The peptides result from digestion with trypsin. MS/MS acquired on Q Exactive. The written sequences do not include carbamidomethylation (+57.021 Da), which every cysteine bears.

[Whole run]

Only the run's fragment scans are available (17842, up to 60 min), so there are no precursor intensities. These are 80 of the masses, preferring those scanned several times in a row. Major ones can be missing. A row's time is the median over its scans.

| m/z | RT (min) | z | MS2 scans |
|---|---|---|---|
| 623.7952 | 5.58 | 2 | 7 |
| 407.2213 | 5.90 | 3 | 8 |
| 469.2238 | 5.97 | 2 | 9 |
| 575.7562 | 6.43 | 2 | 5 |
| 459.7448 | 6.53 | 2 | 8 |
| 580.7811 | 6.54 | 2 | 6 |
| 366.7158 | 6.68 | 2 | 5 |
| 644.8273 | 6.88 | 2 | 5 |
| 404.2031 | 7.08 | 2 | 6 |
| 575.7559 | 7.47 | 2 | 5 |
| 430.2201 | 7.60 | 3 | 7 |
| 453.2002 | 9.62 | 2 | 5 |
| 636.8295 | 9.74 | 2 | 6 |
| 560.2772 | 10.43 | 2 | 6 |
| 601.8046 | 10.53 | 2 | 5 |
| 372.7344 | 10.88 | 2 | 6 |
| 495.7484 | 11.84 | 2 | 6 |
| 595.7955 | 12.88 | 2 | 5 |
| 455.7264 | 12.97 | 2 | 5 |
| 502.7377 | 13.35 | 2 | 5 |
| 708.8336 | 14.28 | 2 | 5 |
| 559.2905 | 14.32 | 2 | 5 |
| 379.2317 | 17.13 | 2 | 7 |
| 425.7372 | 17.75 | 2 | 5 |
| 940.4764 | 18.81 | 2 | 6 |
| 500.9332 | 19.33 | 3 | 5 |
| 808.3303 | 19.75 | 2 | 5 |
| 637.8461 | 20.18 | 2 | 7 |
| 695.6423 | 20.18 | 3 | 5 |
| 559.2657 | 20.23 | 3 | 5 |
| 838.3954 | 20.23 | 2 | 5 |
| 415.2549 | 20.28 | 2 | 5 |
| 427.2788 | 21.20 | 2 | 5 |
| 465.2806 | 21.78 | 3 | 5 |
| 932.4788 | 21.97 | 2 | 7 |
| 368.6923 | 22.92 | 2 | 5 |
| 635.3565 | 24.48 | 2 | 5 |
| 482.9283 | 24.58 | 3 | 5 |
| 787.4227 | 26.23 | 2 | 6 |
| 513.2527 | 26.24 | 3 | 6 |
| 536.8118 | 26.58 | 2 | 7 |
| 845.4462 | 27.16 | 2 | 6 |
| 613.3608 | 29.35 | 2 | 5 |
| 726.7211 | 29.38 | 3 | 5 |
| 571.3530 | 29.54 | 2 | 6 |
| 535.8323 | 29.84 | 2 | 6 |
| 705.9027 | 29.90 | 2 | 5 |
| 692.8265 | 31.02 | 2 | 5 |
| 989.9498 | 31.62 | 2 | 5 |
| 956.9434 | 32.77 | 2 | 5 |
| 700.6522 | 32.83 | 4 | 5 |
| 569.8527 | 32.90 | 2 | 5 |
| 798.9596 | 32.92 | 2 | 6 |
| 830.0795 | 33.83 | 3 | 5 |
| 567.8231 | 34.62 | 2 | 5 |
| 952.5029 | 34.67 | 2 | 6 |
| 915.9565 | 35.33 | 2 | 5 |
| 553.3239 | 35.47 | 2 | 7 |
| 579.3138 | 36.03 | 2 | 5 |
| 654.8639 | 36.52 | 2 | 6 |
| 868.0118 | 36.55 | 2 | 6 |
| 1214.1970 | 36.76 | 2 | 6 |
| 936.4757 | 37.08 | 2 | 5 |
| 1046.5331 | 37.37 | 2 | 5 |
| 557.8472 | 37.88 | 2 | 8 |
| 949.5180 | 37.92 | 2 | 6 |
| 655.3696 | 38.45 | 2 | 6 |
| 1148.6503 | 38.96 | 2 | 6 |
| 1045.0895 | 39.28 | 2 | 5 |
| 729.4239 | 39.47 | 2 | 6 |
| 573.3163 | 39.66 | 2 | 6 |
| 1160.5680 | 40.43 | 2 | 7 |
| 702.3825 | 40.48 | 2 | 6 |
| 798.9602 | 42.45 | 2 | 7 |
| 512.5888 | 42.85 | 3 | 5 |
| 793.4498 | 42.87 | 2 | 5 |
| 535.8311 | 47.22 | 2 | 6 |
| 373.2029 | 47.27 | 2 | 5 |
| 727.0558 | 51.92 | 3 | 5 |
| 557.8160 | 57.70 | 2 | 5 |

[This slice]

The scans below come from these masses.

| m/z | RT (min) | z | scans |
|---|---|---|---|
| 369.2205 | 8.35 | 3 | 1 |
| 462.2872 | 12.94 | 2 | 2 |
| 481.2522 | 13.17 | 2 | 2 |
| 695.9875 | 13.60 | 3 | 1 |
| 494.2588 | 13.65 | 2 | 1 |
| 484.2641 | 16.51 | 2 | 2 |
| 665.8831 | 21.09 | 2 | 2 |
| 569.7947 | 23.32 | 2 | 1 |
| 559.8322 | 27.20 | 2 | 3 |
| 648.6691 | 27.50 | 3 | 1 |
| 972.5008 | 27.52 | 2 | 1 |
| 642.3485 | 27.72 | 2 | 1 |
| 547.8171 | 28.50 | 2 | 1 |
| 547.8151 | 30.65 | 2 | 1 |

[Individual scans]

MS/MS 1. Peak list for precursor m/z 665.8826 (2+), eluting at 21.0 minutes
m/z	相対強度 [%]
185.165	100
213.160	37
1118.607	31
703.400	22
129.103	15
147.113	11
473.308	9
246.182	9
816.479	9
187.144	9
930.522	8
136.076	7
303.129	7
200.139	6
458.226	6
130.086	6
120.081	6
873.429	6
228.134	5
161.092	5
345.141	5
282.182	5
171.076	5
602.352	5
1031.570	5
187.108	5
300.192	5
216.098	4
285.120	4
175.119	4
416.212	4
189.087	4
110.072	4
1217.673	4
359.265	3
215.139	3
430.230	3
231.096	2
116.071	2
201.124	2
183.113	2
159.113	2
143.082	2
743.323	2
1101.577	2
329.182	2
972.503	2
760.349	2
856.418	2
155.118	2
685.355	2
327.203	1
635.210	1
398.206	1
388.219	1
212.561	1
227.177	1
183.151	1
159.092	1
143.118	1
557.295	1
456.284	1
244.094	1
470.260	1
Likeliest peptide: IVSTNITENIVK
Est. probability: 0.99
Not ruled out: -
Assigned peaks:
- 147.113: y1
- 246.182: y2
- 359.265: y3
- 473.308: y4
- 602.352: y5
- 703.400: y6
- 816.479: y7
- 930.522: y8
- 1031.570: y9
- 1118.607: y10
- 1217.673: y11
- 213.160: b2
- 300.192: b3
- 972.503: b9
- 129.103: y1-H2O
- 130.086: y1-NH3
- 456.284: y4-NH3
- 1101.577: y10-NH3
- 282.182: b3-H2O
- 185.165: a2
- 159.113: internal-VS-CO
- 161.092: internal-ST-CO
- 171.076: internal-ST-H2O
- 187.108: internal-VS
- 187.144: internal-IT-CO
- 189.087: internal-ST
- 200.139: internal-NI-CO
- 215.139: internal-IT
- 216.098: internal-TN
- 228.134: internal-NI
- 231.096: internal-TE
- 244.094: internal-EN
- 285.120: internal-STN-H2O
- 303.129: internal-STN
- 327.203: internal-NIV
- 329.182: internal-TNI
- 345.141: internal-TEN
- 416.212: internal-STNI
- 430.230: internal-TNIT
- 458.226: internal-NITE

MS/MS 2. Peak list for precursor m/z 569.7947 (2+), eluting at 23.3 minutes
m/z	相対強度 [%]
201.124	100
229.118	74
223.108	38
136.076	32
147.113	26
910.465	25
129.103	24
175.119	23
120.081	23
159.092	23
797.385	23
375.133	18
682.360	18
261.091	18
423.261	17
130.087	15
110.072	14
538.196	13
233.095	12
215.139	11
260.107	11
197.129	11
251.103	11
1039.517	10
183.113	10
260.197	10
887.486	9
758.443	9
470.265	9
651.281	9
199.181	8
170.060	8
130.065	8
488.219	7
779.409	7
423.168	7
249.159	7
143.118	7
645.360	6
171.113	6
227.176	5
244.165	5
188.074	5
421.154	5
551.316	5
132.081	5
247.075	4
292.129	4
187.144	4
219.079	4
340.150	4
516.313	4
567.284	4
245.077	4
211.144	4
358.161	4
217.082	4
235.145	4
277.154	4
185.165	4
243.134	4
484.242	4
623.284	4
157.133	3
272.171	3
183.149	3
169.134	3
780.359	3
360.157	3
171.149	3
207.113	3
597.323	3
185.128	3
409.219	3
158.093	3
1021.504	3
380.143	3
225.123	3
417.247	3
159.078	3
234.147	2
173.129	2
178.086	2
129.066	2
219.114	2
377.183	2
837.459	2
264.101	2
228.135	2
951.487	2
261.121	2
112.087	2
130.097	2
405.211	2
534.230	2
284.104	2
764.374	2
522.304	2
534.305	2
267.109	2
Likeliest peptide: VEIDMQYIK
Est. probability: 0.99
Not ruled out: -
Assigned peaks:
- 147.113: y1
- 260.197: y2
- 423.261: y3
- 551.316: y4
- 682.360: y5
- 797.385: y6
- 910.465: y7
- 1039.517: y8
- 229.118: b2
- 129.103: y1-H2O
- 130.087: y1-NH3
- 780.359: y6-NH3
- 1021.504: y8-H2O
- 201.124: a2
- 215.139: internal-EI-CO
- 219.079: internal-DM-CO
- 225.123: internal-EI-H2O
- 243.134: internal-EI
- 247.075: internal-DM
- 249.159: internal-YI-CO
- 260.107: internal-MQ
- 277.154: internal-YI
- 292.129: internal-QY
- 340.150: internal-EID-H2O
- 358.161: internal-EID
- 360.157: internal-IDM
- 375.133: internal-DMQ
- 405.211: internal-QYI
- 423.168: internal-MQY
- 488.219: internal-IDMQ
- 538.196: internal-DMQY
- 136.076: Y immonium

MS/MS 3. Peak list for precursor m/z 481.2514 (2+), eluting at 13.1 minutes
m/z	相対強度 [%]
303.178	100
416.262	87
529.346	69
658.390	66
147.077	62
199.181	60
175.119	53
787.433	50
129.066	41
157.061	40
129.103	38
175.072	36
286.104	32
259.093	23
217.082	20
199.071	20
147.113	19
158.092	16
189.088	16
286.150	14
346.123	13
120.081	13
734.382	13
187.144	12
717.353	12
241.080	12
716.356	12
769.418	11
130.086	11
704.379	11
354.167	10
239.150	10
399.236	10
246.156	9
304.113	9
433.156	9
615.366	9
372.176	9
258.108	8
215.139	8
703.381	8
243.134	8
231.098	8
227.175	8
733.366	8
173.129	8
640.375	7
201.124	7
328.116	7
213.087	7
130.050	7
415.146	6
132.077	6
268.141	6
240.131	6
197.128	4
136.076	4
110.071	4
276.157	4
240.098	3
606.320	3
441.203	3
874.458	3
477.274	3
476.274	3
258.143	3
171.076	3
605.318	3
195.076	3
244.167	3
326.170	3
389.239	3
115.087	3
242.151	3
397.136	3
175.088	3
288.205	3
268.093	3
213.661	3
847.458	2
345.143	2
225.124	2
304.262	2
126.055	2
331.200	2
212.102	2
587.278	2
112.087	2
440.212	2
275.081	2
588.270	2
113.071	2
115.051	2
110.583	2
Likeliest peptide: SSEELLGAR
Est. probability: 0.99
Not ruled out: -
Assigned peaks:
- 175.119: y1
- 246.156: y2
- 303.178: y3
- 416.262: y4
- 529.346: y5
- 658.390: y6
- 787.433: y7
- 874.458: y8
- 175.072: b2
- 304.113: b3
- 433.156: b4
- 158.092: y1-NH3
- 286.150: y3-NH3
- 399.236: y4-NH3
- 640.375: y6-H2O
- 769.418: y7-H2O
- 157.061: b2-H2O
- 286.104: b3-H2O
- 415.146: b4-H2O
- 147.077: a2
- 129.066: internal-GA
- 189.088: internal-SE-CO
- 199.071: internal-SE-H2O
- 199.181: internal-LL-CO
- 215.139: internal-EL-CO
- 217.082: internal-SE
- 225.124: internal-EL-H2O
- 227.175: internal-LL
- 231.098: internal-EE-CO
- 241.080: internal-EE-H2O
- 242.151: internal-LGA
- 243.134: internal-EL
- 259.093: internal-EE
- 328.116: internal-SEE-H2O
- 346.123: internal-SEE
- 354.167: internal-EEL-H2O
- 372.176: internal-EEL
- 112.087: R-NH3 immonium

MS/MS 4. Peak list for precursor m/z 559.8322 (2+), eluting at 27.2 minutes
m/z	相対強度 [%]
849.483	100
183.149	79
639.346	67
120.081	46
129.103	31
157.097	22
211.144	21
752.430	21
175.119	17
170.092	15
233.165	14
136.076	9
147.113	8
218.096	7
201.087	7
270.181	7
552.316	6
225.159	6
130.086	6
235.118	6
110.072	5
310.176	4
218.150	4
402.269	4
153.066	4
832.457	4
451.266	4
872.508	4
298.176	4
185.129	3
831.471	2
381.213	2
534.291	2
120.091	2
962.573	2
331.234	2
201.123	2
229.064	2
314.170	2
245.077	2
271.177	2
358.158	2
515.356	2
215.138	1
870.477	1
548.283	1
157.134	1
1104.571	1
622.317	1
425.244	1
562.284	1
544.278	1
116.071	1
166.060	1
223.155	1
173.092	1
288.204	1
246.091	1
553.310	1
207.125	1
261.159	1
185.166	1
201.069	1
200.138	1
Likeliest peptide: GVIPISTYLR
Est. probability: 0.99
Not ruled out: -
Assigned peaks:
- 175.119: y1
- 288.204: y2
- 451.266: y3
- 552.316: y4
- 639.346: y5
- 752.430: y6
- 849.483: y7
- 425.244: y7 2+
- 962.573: y8
- 157.097: b2
- 270.181: b3
- 271.177: y2-NH3
- 622.317: y5-NH3
- 832.457: y7-NH3
- 129.103: a2
- 183.149: internal-IP-CO
- 201.123: internal-IS
- 211.144: internal-IP
- 298.176: internal-PIS
- 562.284: internal-PISTY
- 136.076: Y immonium

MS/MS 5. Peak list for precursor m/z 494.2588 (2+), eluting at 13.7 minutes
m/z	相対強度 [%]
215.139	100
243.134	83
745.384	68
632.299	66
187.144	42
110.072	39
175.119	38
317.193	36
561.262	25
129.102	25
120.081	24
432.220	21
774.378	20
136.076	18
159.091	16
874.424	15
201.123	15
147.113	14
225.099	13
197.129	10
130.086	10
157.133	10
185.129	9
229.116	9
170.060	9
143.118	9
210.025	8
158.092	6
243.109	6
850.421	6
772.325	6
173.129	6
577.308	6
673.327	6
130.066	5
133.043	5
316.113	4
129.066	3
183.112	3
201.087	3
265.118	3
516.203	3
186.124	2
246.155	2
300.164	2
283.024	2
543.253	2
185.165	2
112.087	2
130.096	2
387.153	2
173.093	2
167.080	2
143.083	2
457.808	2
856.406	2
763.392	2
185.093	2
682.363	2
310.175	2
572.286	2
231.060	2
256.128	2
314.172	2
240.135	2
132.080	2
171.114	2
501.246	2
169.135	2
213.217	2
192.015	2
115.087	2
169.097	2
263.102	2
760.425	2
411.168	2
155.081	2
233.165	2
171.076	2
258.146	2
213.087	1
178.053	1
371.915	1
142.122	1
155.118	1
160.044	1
Likeliest peptide: LEIAEDAAR
Est. probability: 0.99
Not ruled out: -
Assigned peaks:
- 175.119: y1
- 246.155: y2
- 317.193: y3
- 432.220: y4
- 561.262: y5
- 632.299: y6
- 745.384: y7
- 874.424: y8
- 243.134: b2
- 158.092: y1-NH3
- 300.164: y3-NH3
- 543.253: y5-H2O
- 215.139: a2
- 115.087: internal-AA-CO
- 143.083: internal-AA
- 157.133: internal-IA-CO
- 173.093: internal-AE-CO
- 185.129: internal-IA
- 201.087: internal-AE
- 314.172: internal-EIA
- 316.113: internal-AED
- 387.153: internal-AEDA
- 112.087: R-NH3 immonium

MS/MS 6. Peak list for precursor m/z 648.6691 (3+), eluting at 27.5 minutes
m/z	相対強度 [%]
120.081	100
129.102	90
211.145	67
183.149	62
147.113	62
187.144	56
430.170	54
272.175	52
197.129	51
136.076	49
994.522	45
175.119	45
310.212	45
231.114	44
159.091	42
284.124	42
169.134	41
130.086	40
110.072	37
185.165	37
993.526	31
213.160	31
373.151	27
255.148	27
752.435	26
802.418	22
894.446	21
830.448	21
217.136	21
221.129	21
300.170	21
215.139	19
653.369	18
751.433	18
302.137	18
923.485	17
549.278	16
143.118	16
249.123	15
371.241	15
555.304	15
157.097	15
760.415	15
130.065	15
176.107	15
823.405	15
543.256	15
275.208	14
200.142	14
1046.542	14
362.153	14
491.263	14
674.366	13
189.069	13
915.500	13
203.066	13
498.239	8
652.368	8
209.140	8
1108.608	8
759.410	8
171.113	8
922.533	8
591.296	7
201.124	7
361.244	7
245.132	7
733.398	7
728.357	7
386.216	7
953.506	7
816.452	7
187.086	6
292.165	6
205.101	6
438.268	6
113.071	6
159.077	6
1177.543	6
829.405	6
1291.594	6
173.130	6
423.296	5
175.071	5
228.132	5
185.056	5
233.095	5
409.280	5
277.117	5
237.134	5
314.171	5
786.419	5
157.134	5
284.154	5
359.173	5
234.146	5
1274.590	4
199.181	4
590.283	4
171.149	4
Likeliest peptide: VPLVLMNSFNTHDDTLK
Est. probability: 0.99
Not ruled out: -
Assigned peaks:
- 147.113: y1
- 361.244: y3
- 591.296: y5
- 728.357: y6
- 829.405: y7
- 1177.543: y10
- 1291.594: y11
- 197.129: b2
- 310.212: b3
- 409.280: b4
- 129.102: y1-H2O
- 130.086: y1-NH3
- 169.134: a2
- 359.173: internal-LMN
- 423.296: internal-PLVL
- 110.072: H immonium
- 120.081: F immonium

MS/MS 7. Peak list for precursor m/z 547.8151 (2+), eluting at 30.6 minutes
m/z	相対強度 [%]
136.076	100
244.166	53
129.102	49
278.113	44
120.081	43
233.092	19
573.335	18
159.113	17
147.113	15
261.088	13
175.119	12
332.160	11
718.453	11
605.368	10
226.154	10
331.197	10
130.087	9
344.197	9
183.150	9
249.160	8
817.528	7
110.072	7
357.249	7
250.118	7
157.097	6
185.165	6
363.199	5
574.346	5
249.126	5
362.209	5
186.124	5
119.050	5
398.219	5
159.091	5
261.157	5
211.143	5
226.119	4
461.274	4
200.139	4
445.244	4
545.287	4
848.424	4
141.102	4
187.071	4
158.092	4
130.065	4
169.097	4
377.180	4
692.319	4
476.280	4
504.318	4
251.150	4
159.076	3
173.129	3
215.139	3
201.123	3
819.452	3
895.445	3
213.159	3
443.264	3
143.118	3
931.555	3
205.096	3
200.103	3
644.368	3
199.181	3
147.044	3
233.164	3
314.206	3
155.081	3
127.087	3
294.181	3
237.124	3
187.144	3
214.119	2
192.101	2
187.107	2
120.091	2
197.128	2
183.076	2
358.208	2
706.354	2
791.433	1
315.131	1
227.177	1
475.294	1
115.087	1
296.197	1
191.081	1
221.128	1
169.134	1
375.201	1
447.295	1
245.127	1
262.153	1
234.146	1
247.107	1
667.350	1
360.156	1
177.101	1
Likeliest peptide: YNVLTFLPK
Est. probability: 0.50
Not ruled out: YNVITFLPK (prob. 0.50)
Leucine and isoleucine cannot be told apart here.
Assigned peaks for the leading candidate:
- 147.113: y1
- 244.166: y2
- 357.249: y3
- 504.318: y4
- 605.368: y5
- 718.453: y6
- 817.528: y7
- 931.555: y8
- 278.113: b2
- 377.180: b3
- 129.102: y1-H2O
- 130.087: y1-NH3
- 226.154: y2-H2O
- 294.181: y5-H2O 2+
- 261.088: b2-NH3
- 360.156: b3-NH3
- 250.118: a2
- 183.150: internal-LP-CO
- 185.165: internal-VL-CO
- 186.124: internal-NV-CO
- 187.144: internal-LT-CO
- 197.128: internal-LT-H2O
- 211.143: internal-LP
- 213.159: internal-VL
- 214.119: internal-NV
- 215.139: internal-LT
- 221.128: internal-TF-CO
- 249.126: internal-TF
- 296.197: internal-VLT-H2O
- 314.206: internal-VLT
- 344.197: internal-LTF-H2O
- 362.209: internal-LTF
- 461.274: internal-VLTF
- 475.294: internal-LTFL
- 120.081: F immonium
- 136.076: Y immonium
Likely co-fragmented peptide: LHFFM[+15.9949]VGFAPLTSR, charge 3, m/z 546.95; its peaks: y1 175.119, b2 251.150, y2 262.153, y3 363.199, b3 398.219, y4 476.280, b4 545.287, y5 573.335, y6 644.368, b5 692.319

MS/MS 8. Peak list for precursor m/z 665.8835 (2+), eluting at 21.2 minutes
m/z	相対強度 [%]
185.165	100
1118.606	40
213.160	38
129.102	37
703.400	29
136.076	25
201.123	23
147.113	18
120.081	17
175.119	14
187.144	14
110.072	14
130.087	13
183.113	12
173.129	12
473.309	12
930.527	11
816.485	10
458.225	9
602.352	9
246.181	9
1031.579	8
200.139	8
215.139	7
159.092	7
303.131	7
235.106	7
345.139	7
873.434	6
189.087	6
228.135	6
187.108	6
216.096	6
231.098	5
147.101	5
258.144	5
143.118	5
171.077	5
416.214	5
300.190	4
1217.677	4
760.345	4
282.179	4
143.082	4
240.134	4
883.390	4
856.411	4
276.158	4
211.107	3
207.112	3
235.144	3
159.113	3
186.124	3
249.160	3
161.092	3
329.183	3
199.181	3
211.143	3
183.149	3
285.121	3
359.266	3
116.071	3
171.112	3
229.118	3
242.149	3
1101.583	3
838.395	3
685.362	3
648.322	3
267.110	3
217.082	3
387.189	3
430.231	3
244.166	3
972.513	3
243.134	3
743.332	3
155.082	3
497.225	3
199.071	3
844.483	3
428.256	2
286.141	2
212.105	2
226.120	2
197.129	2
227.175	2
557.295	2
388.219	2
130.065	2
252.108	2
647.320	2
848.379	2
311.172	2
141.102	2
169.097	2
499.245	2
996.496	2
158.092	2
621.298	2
Same precursor as scan 1 and at about the same time. Shared peaks include scan 1's y4, y5, y6, y7, y8, y9, y10 and y11.
Likeliest peptide: IVSTNITENIVK
Est. probability: 0.99
Not ruled out: -
Assigned peaks:
- 147.113: y1
- 246.181: y2
- 359.266: y3
- 473.309: y4
- 602.352: y5
- 703.400: y6
- 816.485: y7
- 930.527: y8
- 1031.579: y9
- 1118.606: y10
- 1217.677: y11
- 213.160: b2
- 300.190: b3
- 129.102: y1-H2O
- 130.087: y1-NH3
- 1101.583: y10-NH3
- 282.179: b3-H2O
- 185.165: a2
- 159.113: internal-VS-CO
- 161.092: internal-ST-CO
- 169.097: internal-VS-H2O
- 171.077: internal-ST-H2O
- 187.108: internal-VS
- 187.144: internal-IT-CO
- 189.087: internal-ST
- 197.129: internal-IT-H2O
- 200.139: internal-NI-CO
- 215.139: internal-IT
- 216.096: internal-TN
- 228.135: internal-NI
- 231.098: internal-TE
- 285.121: internal-STN-H2O
- 303.131: internal-STN
- 311.172: internal-TNI-H2O
- 329.183: internal-TNI
- 345.139: internal-TEN
- 416.214: internal-STNI
- 430.231: internal-TNIT
- 458.225: internal-NITE

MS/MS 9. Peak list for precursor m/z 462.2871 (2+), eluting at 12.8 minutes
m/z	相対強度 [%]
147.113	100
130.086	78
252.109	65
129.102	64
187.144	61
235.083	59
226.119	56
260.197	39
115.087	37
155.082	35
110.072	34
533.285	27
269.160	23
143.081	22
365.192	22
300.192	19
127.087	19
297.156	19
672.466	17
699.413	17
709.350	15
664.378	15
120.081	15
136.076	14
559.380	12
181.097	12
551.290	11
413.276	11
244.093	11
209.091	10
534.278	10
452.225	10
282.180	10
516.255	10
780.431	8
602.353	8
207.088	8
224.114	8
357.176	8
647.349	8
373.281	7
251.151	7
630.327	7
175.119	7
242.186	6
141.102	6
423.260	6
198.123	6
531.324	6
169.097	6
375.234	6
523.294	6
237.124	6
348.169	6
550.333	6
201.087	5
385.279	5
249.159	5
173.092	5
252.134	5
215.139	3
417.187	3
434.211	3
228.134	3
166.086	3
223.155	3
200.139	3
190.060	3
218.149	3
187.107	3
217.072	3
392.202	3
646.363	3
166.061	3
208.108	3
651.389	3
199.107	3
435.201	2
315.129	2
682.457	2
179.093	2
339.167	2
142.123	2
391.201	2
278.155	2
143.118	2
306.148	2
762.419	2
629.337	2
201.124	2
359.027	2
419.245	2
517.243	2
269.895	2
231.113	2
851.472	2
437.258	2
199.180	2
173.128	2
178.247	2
Likeliest peptide: NHLSVLIK
Est. probability: 0.99
Not ruled out: -
Assigned peaks:
- 147.113: y1
- 260.197: y2
- 373.281: y3
- 559.380: y5
- 672.466: y6
- 252.109: b2
- 365.192: b3
- 452.225: b4
- 551.290: b5
- 664.378: b6
- 129.102: y1-H2O
- 130.086: y1-NH3
- 242.186: y2-H2O
- 235.083: b2-NH3
- 348.169: b3-NH3
- 434.211: b4-H2O
- 435.201: b4-NH3
- 533.285: b5-H2O
- 646.363: b6-H2O
- 647.349: b6-NH3
- 224.114: a2
- 169.097: internal-SV-H2O
- 173.128: internal-LS-CO
- 187.107: internal-SV
- 201.124: internal-LS
- 223.155: internal-HL-CO
- 251.151: internal-HL
- 282.180: internal-LSV-H2O
- 300.192: internal-LSV
- 413.276: internal-LSVL
- 110.072: H immonium

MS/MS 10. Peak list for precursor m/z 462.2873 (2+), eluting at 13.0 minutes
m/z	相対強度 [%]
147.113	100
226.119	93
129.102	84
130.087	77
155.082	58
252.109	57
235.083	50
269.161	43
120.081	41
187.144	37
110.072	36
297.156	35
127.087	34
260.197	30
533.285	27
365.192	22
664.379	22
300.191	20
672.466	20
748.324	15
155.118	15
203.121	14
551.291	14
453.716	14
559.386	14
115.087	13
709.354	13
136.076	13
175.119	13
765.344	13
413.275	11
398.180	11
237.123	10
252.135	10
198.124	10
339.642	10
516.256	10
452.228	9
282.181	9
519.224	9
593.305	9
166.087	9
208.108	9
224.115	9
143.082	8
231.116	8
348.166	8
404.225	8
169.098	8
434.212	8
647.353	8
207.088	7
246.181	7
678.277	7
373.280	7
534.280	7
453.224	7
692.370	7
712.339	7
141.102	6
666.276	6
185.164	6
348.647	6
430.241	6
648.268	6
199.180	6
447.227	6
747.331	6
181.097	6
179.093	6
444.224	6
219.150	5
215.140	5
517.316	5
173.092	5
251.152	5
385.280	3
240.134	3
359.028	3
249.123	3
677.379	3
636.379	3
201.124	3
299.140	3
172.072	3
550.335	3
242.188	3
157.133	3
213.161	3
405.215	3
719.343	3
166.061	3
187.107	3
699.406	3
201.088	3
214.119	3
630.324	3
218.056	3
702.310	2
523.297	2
Same precursor as scan 9 and at about the same time. The peaks in common include that scan's b4, b5, b6, y1, y2, y3, y5 and y6.
Likeliest peptide: NHLSVLIK
Est. probability: 0.99
Not ruled out: -
Assigned peaks:
- 147.113: y1
- 260.197: y2
- 373.280: y3
- 559.386: y5
- 672.466: y6
- 252.109: b2
- 365.192: b3
- 452.228: b4
- 551.291: b5
- 664.379: b6
- 129.102: y1-H2O
- 130.087: y1-NH3
- 242.188: y2-H2O
- 235.083: b2-NH3
- 348.166: b3-NH3
- 434.212: b4-H2O
- 533.285: b5-H2O
- 647.353: b6-NH3
- 224.115: a2
- 523.297: a5
- 636.379: a6
- 282.181: internal-LSV-H2O
- 300.191: internal-LSV
- 413.275: internal-LSVL
- 110.072: H immonium

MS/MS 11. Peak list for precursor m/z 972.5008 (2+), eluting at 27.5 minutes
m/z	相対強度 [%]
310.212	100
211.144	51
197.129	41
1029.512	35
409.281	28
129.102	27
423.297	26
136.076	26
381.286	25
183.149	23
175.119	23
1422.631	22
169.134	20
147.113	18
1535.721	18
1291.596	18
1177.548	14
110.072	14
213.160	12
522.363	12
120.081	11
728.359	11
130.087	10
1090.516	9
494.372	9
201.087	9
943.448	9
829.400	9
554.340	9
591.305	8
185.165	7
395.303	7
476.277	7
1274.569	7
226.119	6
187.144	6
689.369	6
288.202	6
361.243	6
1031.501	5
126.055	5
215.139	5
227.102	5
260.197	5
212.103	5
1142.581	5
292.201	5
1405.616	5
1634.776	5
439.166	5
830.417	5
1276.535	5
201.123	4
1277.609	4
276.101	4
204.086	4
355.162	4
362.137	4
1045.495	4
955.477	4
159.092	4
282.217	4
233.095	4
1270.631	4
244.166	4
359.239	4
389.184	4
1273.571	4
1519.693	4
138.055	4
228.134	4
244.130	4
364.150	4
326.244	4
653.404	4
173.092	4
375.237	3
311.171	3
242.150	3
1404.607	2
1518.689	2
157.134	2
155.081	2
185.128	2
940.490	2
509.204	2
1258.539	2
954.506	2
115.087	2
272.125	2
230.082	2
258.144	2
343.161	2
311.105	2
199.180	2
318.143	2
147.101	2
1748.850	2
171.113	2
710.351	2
The same neutral mass as scan 6, in a different charge state and at about the same time. Recurring here: that scan's b4, y1, y3, y5, y6, y7, y10 and y11.
Likeliest peptide: VPLVLMNSFNTHDDTLK
Est. probability: 0.99
Not ruled out: -
Assigned peaks:
- 147.113: y1
- 260.197: y2
- 361.243: y3
- 476.277: y4
- 591.305: y5
- 728.359: y6
- 829.400: y7
- 943.448: y8
- 1090.516: y9
- 1177.548: y10
- 1291.596: y11
- 1422.631: y12
- 1535.721: y13
- 1634.776: y14
- 197.129: b2
- 310.212: b3
- 409.281: b4
- 522.363: b5
- 653.404: b6
- 129.102: y1-H2O
- 130.087: y1-NH3
- 710.351: y6-H2O
- 1273.571: y11-H2O
- 1274.569: y11-NH3
- 1404.607: y12-H2O
- 1405.616: y12-NH3
- 1518.689: y13-NH3
- 292.201: b3-H2O
- 169.134: a2
- 282.217: a3
- 381.286: a4
- 494.372: a5
- 183.149: internal-PL-CO
- 185.165: internal-LV-CO
- 187.144: internal-TL-CO
- 211.144: internal-PL
- 213.160: internal-LV
- 215.139: internal-TL
- 326.244: internal-LVL
- 423.297: internal-PLVL
- 554.340: internal-PLVLM
- 110.072: H immonium
- 120.081: F immonium
- 1519.693: y13-NH3 iso1

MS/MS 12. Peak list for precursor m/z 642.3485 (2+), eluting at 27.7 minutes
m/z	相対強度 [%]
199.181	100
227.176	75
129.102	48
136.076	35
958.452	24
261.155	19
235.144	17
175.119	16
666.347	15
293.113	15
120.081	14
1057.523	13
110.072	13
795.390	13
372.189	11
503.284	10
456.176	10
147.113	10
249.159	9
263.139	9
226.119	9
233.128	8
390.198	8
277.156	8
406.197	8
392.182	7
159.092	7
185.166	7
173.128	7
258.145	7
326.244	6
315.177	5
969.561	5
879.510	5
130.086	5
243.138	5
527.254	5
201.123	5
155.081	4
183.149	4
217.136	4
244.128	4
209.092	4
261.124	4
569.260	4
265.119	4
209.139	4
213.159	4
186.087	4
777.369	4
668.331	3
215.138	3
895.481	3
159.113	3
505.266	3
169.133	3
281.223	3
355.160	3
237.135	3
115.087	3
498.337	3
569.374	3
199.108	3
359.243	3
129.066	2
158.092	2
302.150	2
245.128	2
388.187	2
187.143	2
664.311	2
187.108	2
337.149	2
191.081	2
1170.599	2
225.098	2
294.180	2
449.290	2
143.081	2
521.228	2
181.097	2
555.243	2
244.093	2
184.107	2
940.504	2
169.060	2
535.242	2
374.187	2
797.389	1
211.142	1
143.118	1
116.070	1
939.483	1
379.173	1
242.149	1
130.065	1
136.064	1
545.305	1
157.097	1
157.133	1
Likeliest peptide: LLVYEYLENK
Est. probability: 0.98
Not ruled out: -
Assigned peaks:
- 147.113: y1
- 261.155: y2
- 390.198: y3
- 503.284: y4
- 666.347: y5
- 795.390: y6
- 958.452: y7
- 1057.523: y8
- 1170.599: y9
- 227.176: b2
- 326.244: b3
- 129.102: y1-H2O
- 130.086: y1-NH3
- 244.128: y2-NH3
- 372.189: y3-H2O
- 199.181: a2
- 185.166: internal-LV-CO
- 213.159: internal-LV
- 235.144: internal-VY-CO
- 244.093: internal-EN
- 249.159: internal-YL-CO
- 263.139: internal-VY
- 265.119: internal-YE-CO
- 277.156: internal-YL
- 293.113: internal-YE
- 388.187: internal-EYL-H2O
- 392.182: internal-VYE
- 406.197: internal-EYL
- 456.176: internal-YEY
- 505.266: internal-LVYE
- 535.242: internal-EYLE
- 555.243: internal-VYEY
- 569.260: internal-YEYL
- 136.076: Y immonium

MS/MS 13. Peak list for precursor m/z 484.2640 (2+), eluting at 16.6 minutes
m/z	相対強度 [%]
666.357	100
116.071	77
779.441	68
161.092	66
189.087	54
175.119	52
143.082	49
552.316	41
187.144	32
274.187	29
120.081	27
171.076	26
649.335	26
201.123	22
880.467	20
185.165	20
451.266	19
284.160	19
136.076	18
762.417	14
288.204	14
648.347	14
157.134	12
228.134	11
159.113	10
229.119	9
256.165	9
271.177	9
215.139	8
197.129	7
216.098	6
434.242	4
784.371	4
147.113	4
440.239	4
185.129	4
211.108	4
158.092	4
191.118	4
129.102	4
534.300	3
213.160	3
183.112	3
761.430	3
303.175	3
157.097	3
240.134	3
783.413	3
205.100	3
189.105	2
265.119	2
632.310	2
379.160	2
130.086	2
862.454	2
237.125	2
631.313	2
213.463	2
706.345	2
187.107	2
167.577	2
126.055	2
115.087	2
Likeliest peptide: STLNTYLR
Est. probability: 0.98
Not ruled out: -
Assigned peaks:
- 175.119: y1
- 288.204: y2
- 451.266: y3
- 552.316: y4
- 666.357: y5
- 779.441: y6
- 189.087: b2
- 158.092: y1-NH3
- 271.177: y2-NH3
- 434.242: y3-NH3
- 534.300: y4-H2O
- 648.347: y5-H2O
- 649.335: y5-NH3
- 761.430: y6-H2O
- 762.417: y6-NH3
- 171.076: b2-H2O
- 284.160: b3-H2O
- 161.092: a2
- 187.144: internal-TL-CO
- 197.129: internal-TL-H2O
- 215.139: internal-TL
- 216.098: internal-NT
- 228.134: internal-LN
- 237.125: internal-TY-CO
- 265.119: internal-TY
- 379.160: internal-NTY
- 136.076: Y immonium

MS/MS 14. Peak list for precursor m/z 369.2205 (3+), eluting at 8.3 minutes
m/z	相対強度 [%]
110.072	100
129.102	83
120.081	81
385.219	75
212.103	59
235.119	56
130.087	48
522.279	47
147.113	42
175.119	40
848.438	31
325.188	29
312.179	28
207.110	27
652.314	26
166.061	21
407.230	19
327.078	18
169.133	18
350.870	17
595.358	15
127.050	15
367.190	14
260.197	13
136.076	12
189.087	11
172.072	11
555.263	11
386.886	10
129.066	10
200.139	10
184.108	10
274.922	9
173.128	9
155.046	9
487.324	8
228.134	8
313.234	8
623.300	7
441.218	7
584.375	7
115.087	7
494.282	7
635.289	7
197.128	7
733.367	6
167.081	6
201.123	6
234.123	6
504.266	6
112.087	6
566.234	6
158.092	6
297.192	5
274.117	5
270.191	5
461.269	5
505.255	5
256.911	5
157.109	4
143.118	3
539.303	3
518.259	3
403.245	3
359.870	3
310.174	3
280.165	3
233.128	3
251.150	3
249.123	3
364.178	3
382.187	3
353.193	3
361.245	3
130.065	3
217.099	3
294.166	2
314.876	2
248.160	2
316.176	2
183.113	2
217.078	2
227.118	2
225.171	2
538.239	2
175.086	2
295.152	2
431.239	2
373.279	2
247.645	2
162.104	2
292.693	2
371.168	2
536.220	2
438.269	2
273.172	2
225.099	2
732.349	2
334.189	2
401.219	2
Likeliest peptide: RLDHPNIIK
Est. probability: 0.99
Not ruled out: -
Assigned peaks:
- 147.113: y1
- 260.197: y2
- 373.279: y3
- 487.324: y4
- 584.375: y5
- 292.693: y5 2+
- 270.191: b2
- 385.219: b3
- 522.279: b4
- 310.174: b5 2+
- 733.367: b6
- 367.190: b6 2+
- 129.102: y1-H2O
- 130.087: y1-NH3
- 184.108: b3-H2O 2+
- 504.266: b4-H2O
- 505.255: b4-NH3
- 494.282: a4
- 325.188: internal-PNI
- 438.269: internal-PNII
- 110.072: H immonium
- 112.087: R-NH3 immonium

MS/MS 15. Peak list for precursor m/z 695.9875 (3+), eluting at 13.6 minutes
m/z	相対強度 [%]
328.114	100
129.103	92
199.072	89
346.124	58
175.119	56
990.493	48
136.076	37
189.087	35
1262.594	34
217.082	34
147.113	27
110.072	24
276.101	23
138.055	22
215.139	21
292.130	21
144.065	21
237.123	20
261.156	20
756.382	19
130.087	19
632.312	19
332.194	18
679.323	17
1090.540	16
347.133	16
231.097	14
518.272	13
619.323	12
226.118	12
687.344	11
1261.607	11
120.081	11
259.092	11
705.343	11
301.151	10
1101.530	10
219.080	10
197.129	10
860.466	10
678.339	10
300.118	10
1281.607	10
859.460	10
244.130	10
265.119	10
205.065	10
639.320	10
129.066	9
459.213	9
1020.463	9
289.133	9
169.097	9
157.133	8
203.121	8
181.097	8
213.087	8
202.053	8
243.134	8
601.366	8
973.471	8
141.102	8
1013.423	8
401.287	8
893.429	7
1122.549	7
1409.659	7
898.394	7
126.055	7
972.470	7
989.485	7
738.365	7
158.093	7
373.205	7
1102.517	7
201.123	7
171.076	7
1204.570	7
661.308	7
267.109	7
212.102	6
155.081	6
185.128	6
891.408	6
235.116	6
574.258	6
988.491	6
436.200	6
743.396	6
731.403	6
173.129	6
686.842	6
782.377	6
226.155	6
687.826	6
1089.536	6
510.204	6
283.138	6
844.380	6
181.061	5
Likeliest peptide: DTEIAM[+15.9949]GAYQPHHTWANK
Est. probability: 0.99
Not ruled out: -
Assigned peaks:
- 147.113: y1
- 261.156: y2
- 332.194: y3
- 518.272: y4
- 619.323: y5
- 756.382: y6
- 893.429: y7
- 990.493: y8
- 1281.607: y10
- 1409.659: y12
- 705.343: y12 2+
- 217.082: b2
- 346.124: b3
- 459.213: b4
- 129.103: y1-H2O
- 130.087: y1-NH3
- 244.130: y2-NH3
- 738.365: y6-H2O
- 972.470: y8-H2O
- 973.471: y8-NH3
- 1101.530: y9-NH3
- 632.312: y10-H2O 2+
- 199.072: b2-H2O
- 328.114: b3-H2O
- 189.087: a2
- 129.066: internal-GA
- 157.133: internal-IA-CO
- 185.128: internal-IA
- 205.065: internal-M[+15.9949]G
- 213.087: internal-TE-H2O
- 215.139: internal-EI-CO
- 219.080: internal-AM[+15.9949]
- 226.118: internal-QP
- 231.097: internal-TE
- 243.134: internal-EI
- 276.101: internal-AM[+15.9949]G
- 292.130: internal-YQ
- 110.072: H immonium
- 136.076: Y immonium

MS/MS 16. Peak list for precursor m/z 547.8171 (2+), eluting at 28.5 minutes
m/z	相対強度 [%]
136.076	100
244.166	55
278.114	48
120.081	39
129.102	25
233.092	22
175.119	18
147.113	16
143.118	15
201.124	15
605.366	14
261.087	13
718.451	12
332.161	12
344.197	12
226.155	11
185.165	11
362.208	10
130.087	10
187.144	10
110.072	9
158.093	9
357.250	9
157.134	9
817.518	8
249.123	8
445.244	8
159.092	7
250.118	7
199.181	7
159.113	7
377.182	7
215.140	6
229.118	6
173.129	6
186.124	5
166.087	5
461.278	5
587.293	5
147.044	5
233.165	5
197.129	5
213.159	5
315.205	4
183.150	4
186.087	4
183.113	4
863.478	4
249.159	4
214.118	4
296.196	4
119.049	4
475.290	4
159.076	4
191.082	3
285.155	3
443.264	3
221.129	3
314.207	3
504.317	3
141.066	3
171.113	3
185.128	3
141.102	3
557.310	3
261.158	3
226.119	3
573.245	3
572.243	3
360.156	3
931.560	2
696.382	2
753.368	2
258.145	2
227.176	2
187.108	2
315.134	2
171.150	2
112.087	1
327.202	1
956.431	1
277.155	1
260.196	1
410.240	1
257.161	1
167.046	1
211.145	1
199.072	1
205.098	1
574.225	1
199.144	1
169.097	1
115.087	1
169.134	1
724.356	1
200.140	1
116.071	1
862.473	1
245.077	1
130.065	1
Likeliest peptide: YNVLTFLPK
Est. probability: 0.50
Not ruled out: YNVITFLPK (prob. 0.50)
Leucine and isoleucine cannot be told apart here.
Assigned peaks for the leading candidate:
- 147.113: y1
- 244.166: y2
- 357.250: y3
- 504.317: y4
- 605.366: y5
- 718.451: y6
- 817.518: y7
- 931.560: y8
- 278.114: b2
- 377.182: b3
- 129.102: y1-H2O
- 130.087: y1-NH3
- 226.155: y2-H2O
- 261.087: b2-NH3
- 360.156: b3-NH3
- 250.118: a2
- 183.150: internal-LP-CO
- 185.165: internal-VL-CO
- 186.124: internal-NV-CO
- 187.144: internal-LT-CO
- 197.129: internal-LT-H2O
- 211.145: internal-LP
- 213.159: internal-VL
- 214.118: internal-NV
- 215.140: internal-LT
- 221.129: internal-TF-CO
- 233.165: internal-FL-CO
- 249.123: internal-TF
- 261.158: internal-FL
- 296.196: internal-VLT-H2O
- 314.207: internal-VLT
- 327.202: internal-NVL
- 344.197: internal-LTF-H2O
- 362.208: internal-LTF
- 461.278: internal-VLTF
- 475.290: internal-LTFL
- 120.081: F immonium
- 136.076: Y immonium

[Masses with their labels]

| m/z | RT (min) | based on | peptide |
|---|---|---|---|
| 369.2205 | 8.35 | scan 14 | RLDHPNIIK |
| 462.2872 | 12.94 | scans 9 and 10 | NHLSVLIK |
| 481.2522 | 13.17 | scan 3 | SSEELLGAR |
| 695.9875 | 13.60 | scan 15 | DTEIAM[+15.9949]GAYQPHHTWANK |
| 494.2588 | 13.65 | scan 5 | LEIAEDAAR |
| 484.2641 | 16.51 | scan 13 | STLNTYLR |
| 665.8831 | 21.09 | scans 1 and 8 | IVSTNITENIVK |
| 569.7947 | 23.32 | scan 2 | VEIDMQYIK |
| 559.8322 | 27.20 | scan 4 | GVIPISTYLR |
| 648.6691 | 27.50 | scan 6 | VPLVLMNSFNTHDDTLK |
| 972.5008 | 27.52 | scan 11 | VPLVLMNSFNTHDDTLK |
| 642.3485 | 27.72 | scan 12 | LLVYEYLENK |
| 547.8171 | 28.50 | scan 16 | YNVLTFLPK (I or L uncertain) |
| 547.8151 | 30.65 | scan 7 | YNVLTFLPK (I or L uncertain) |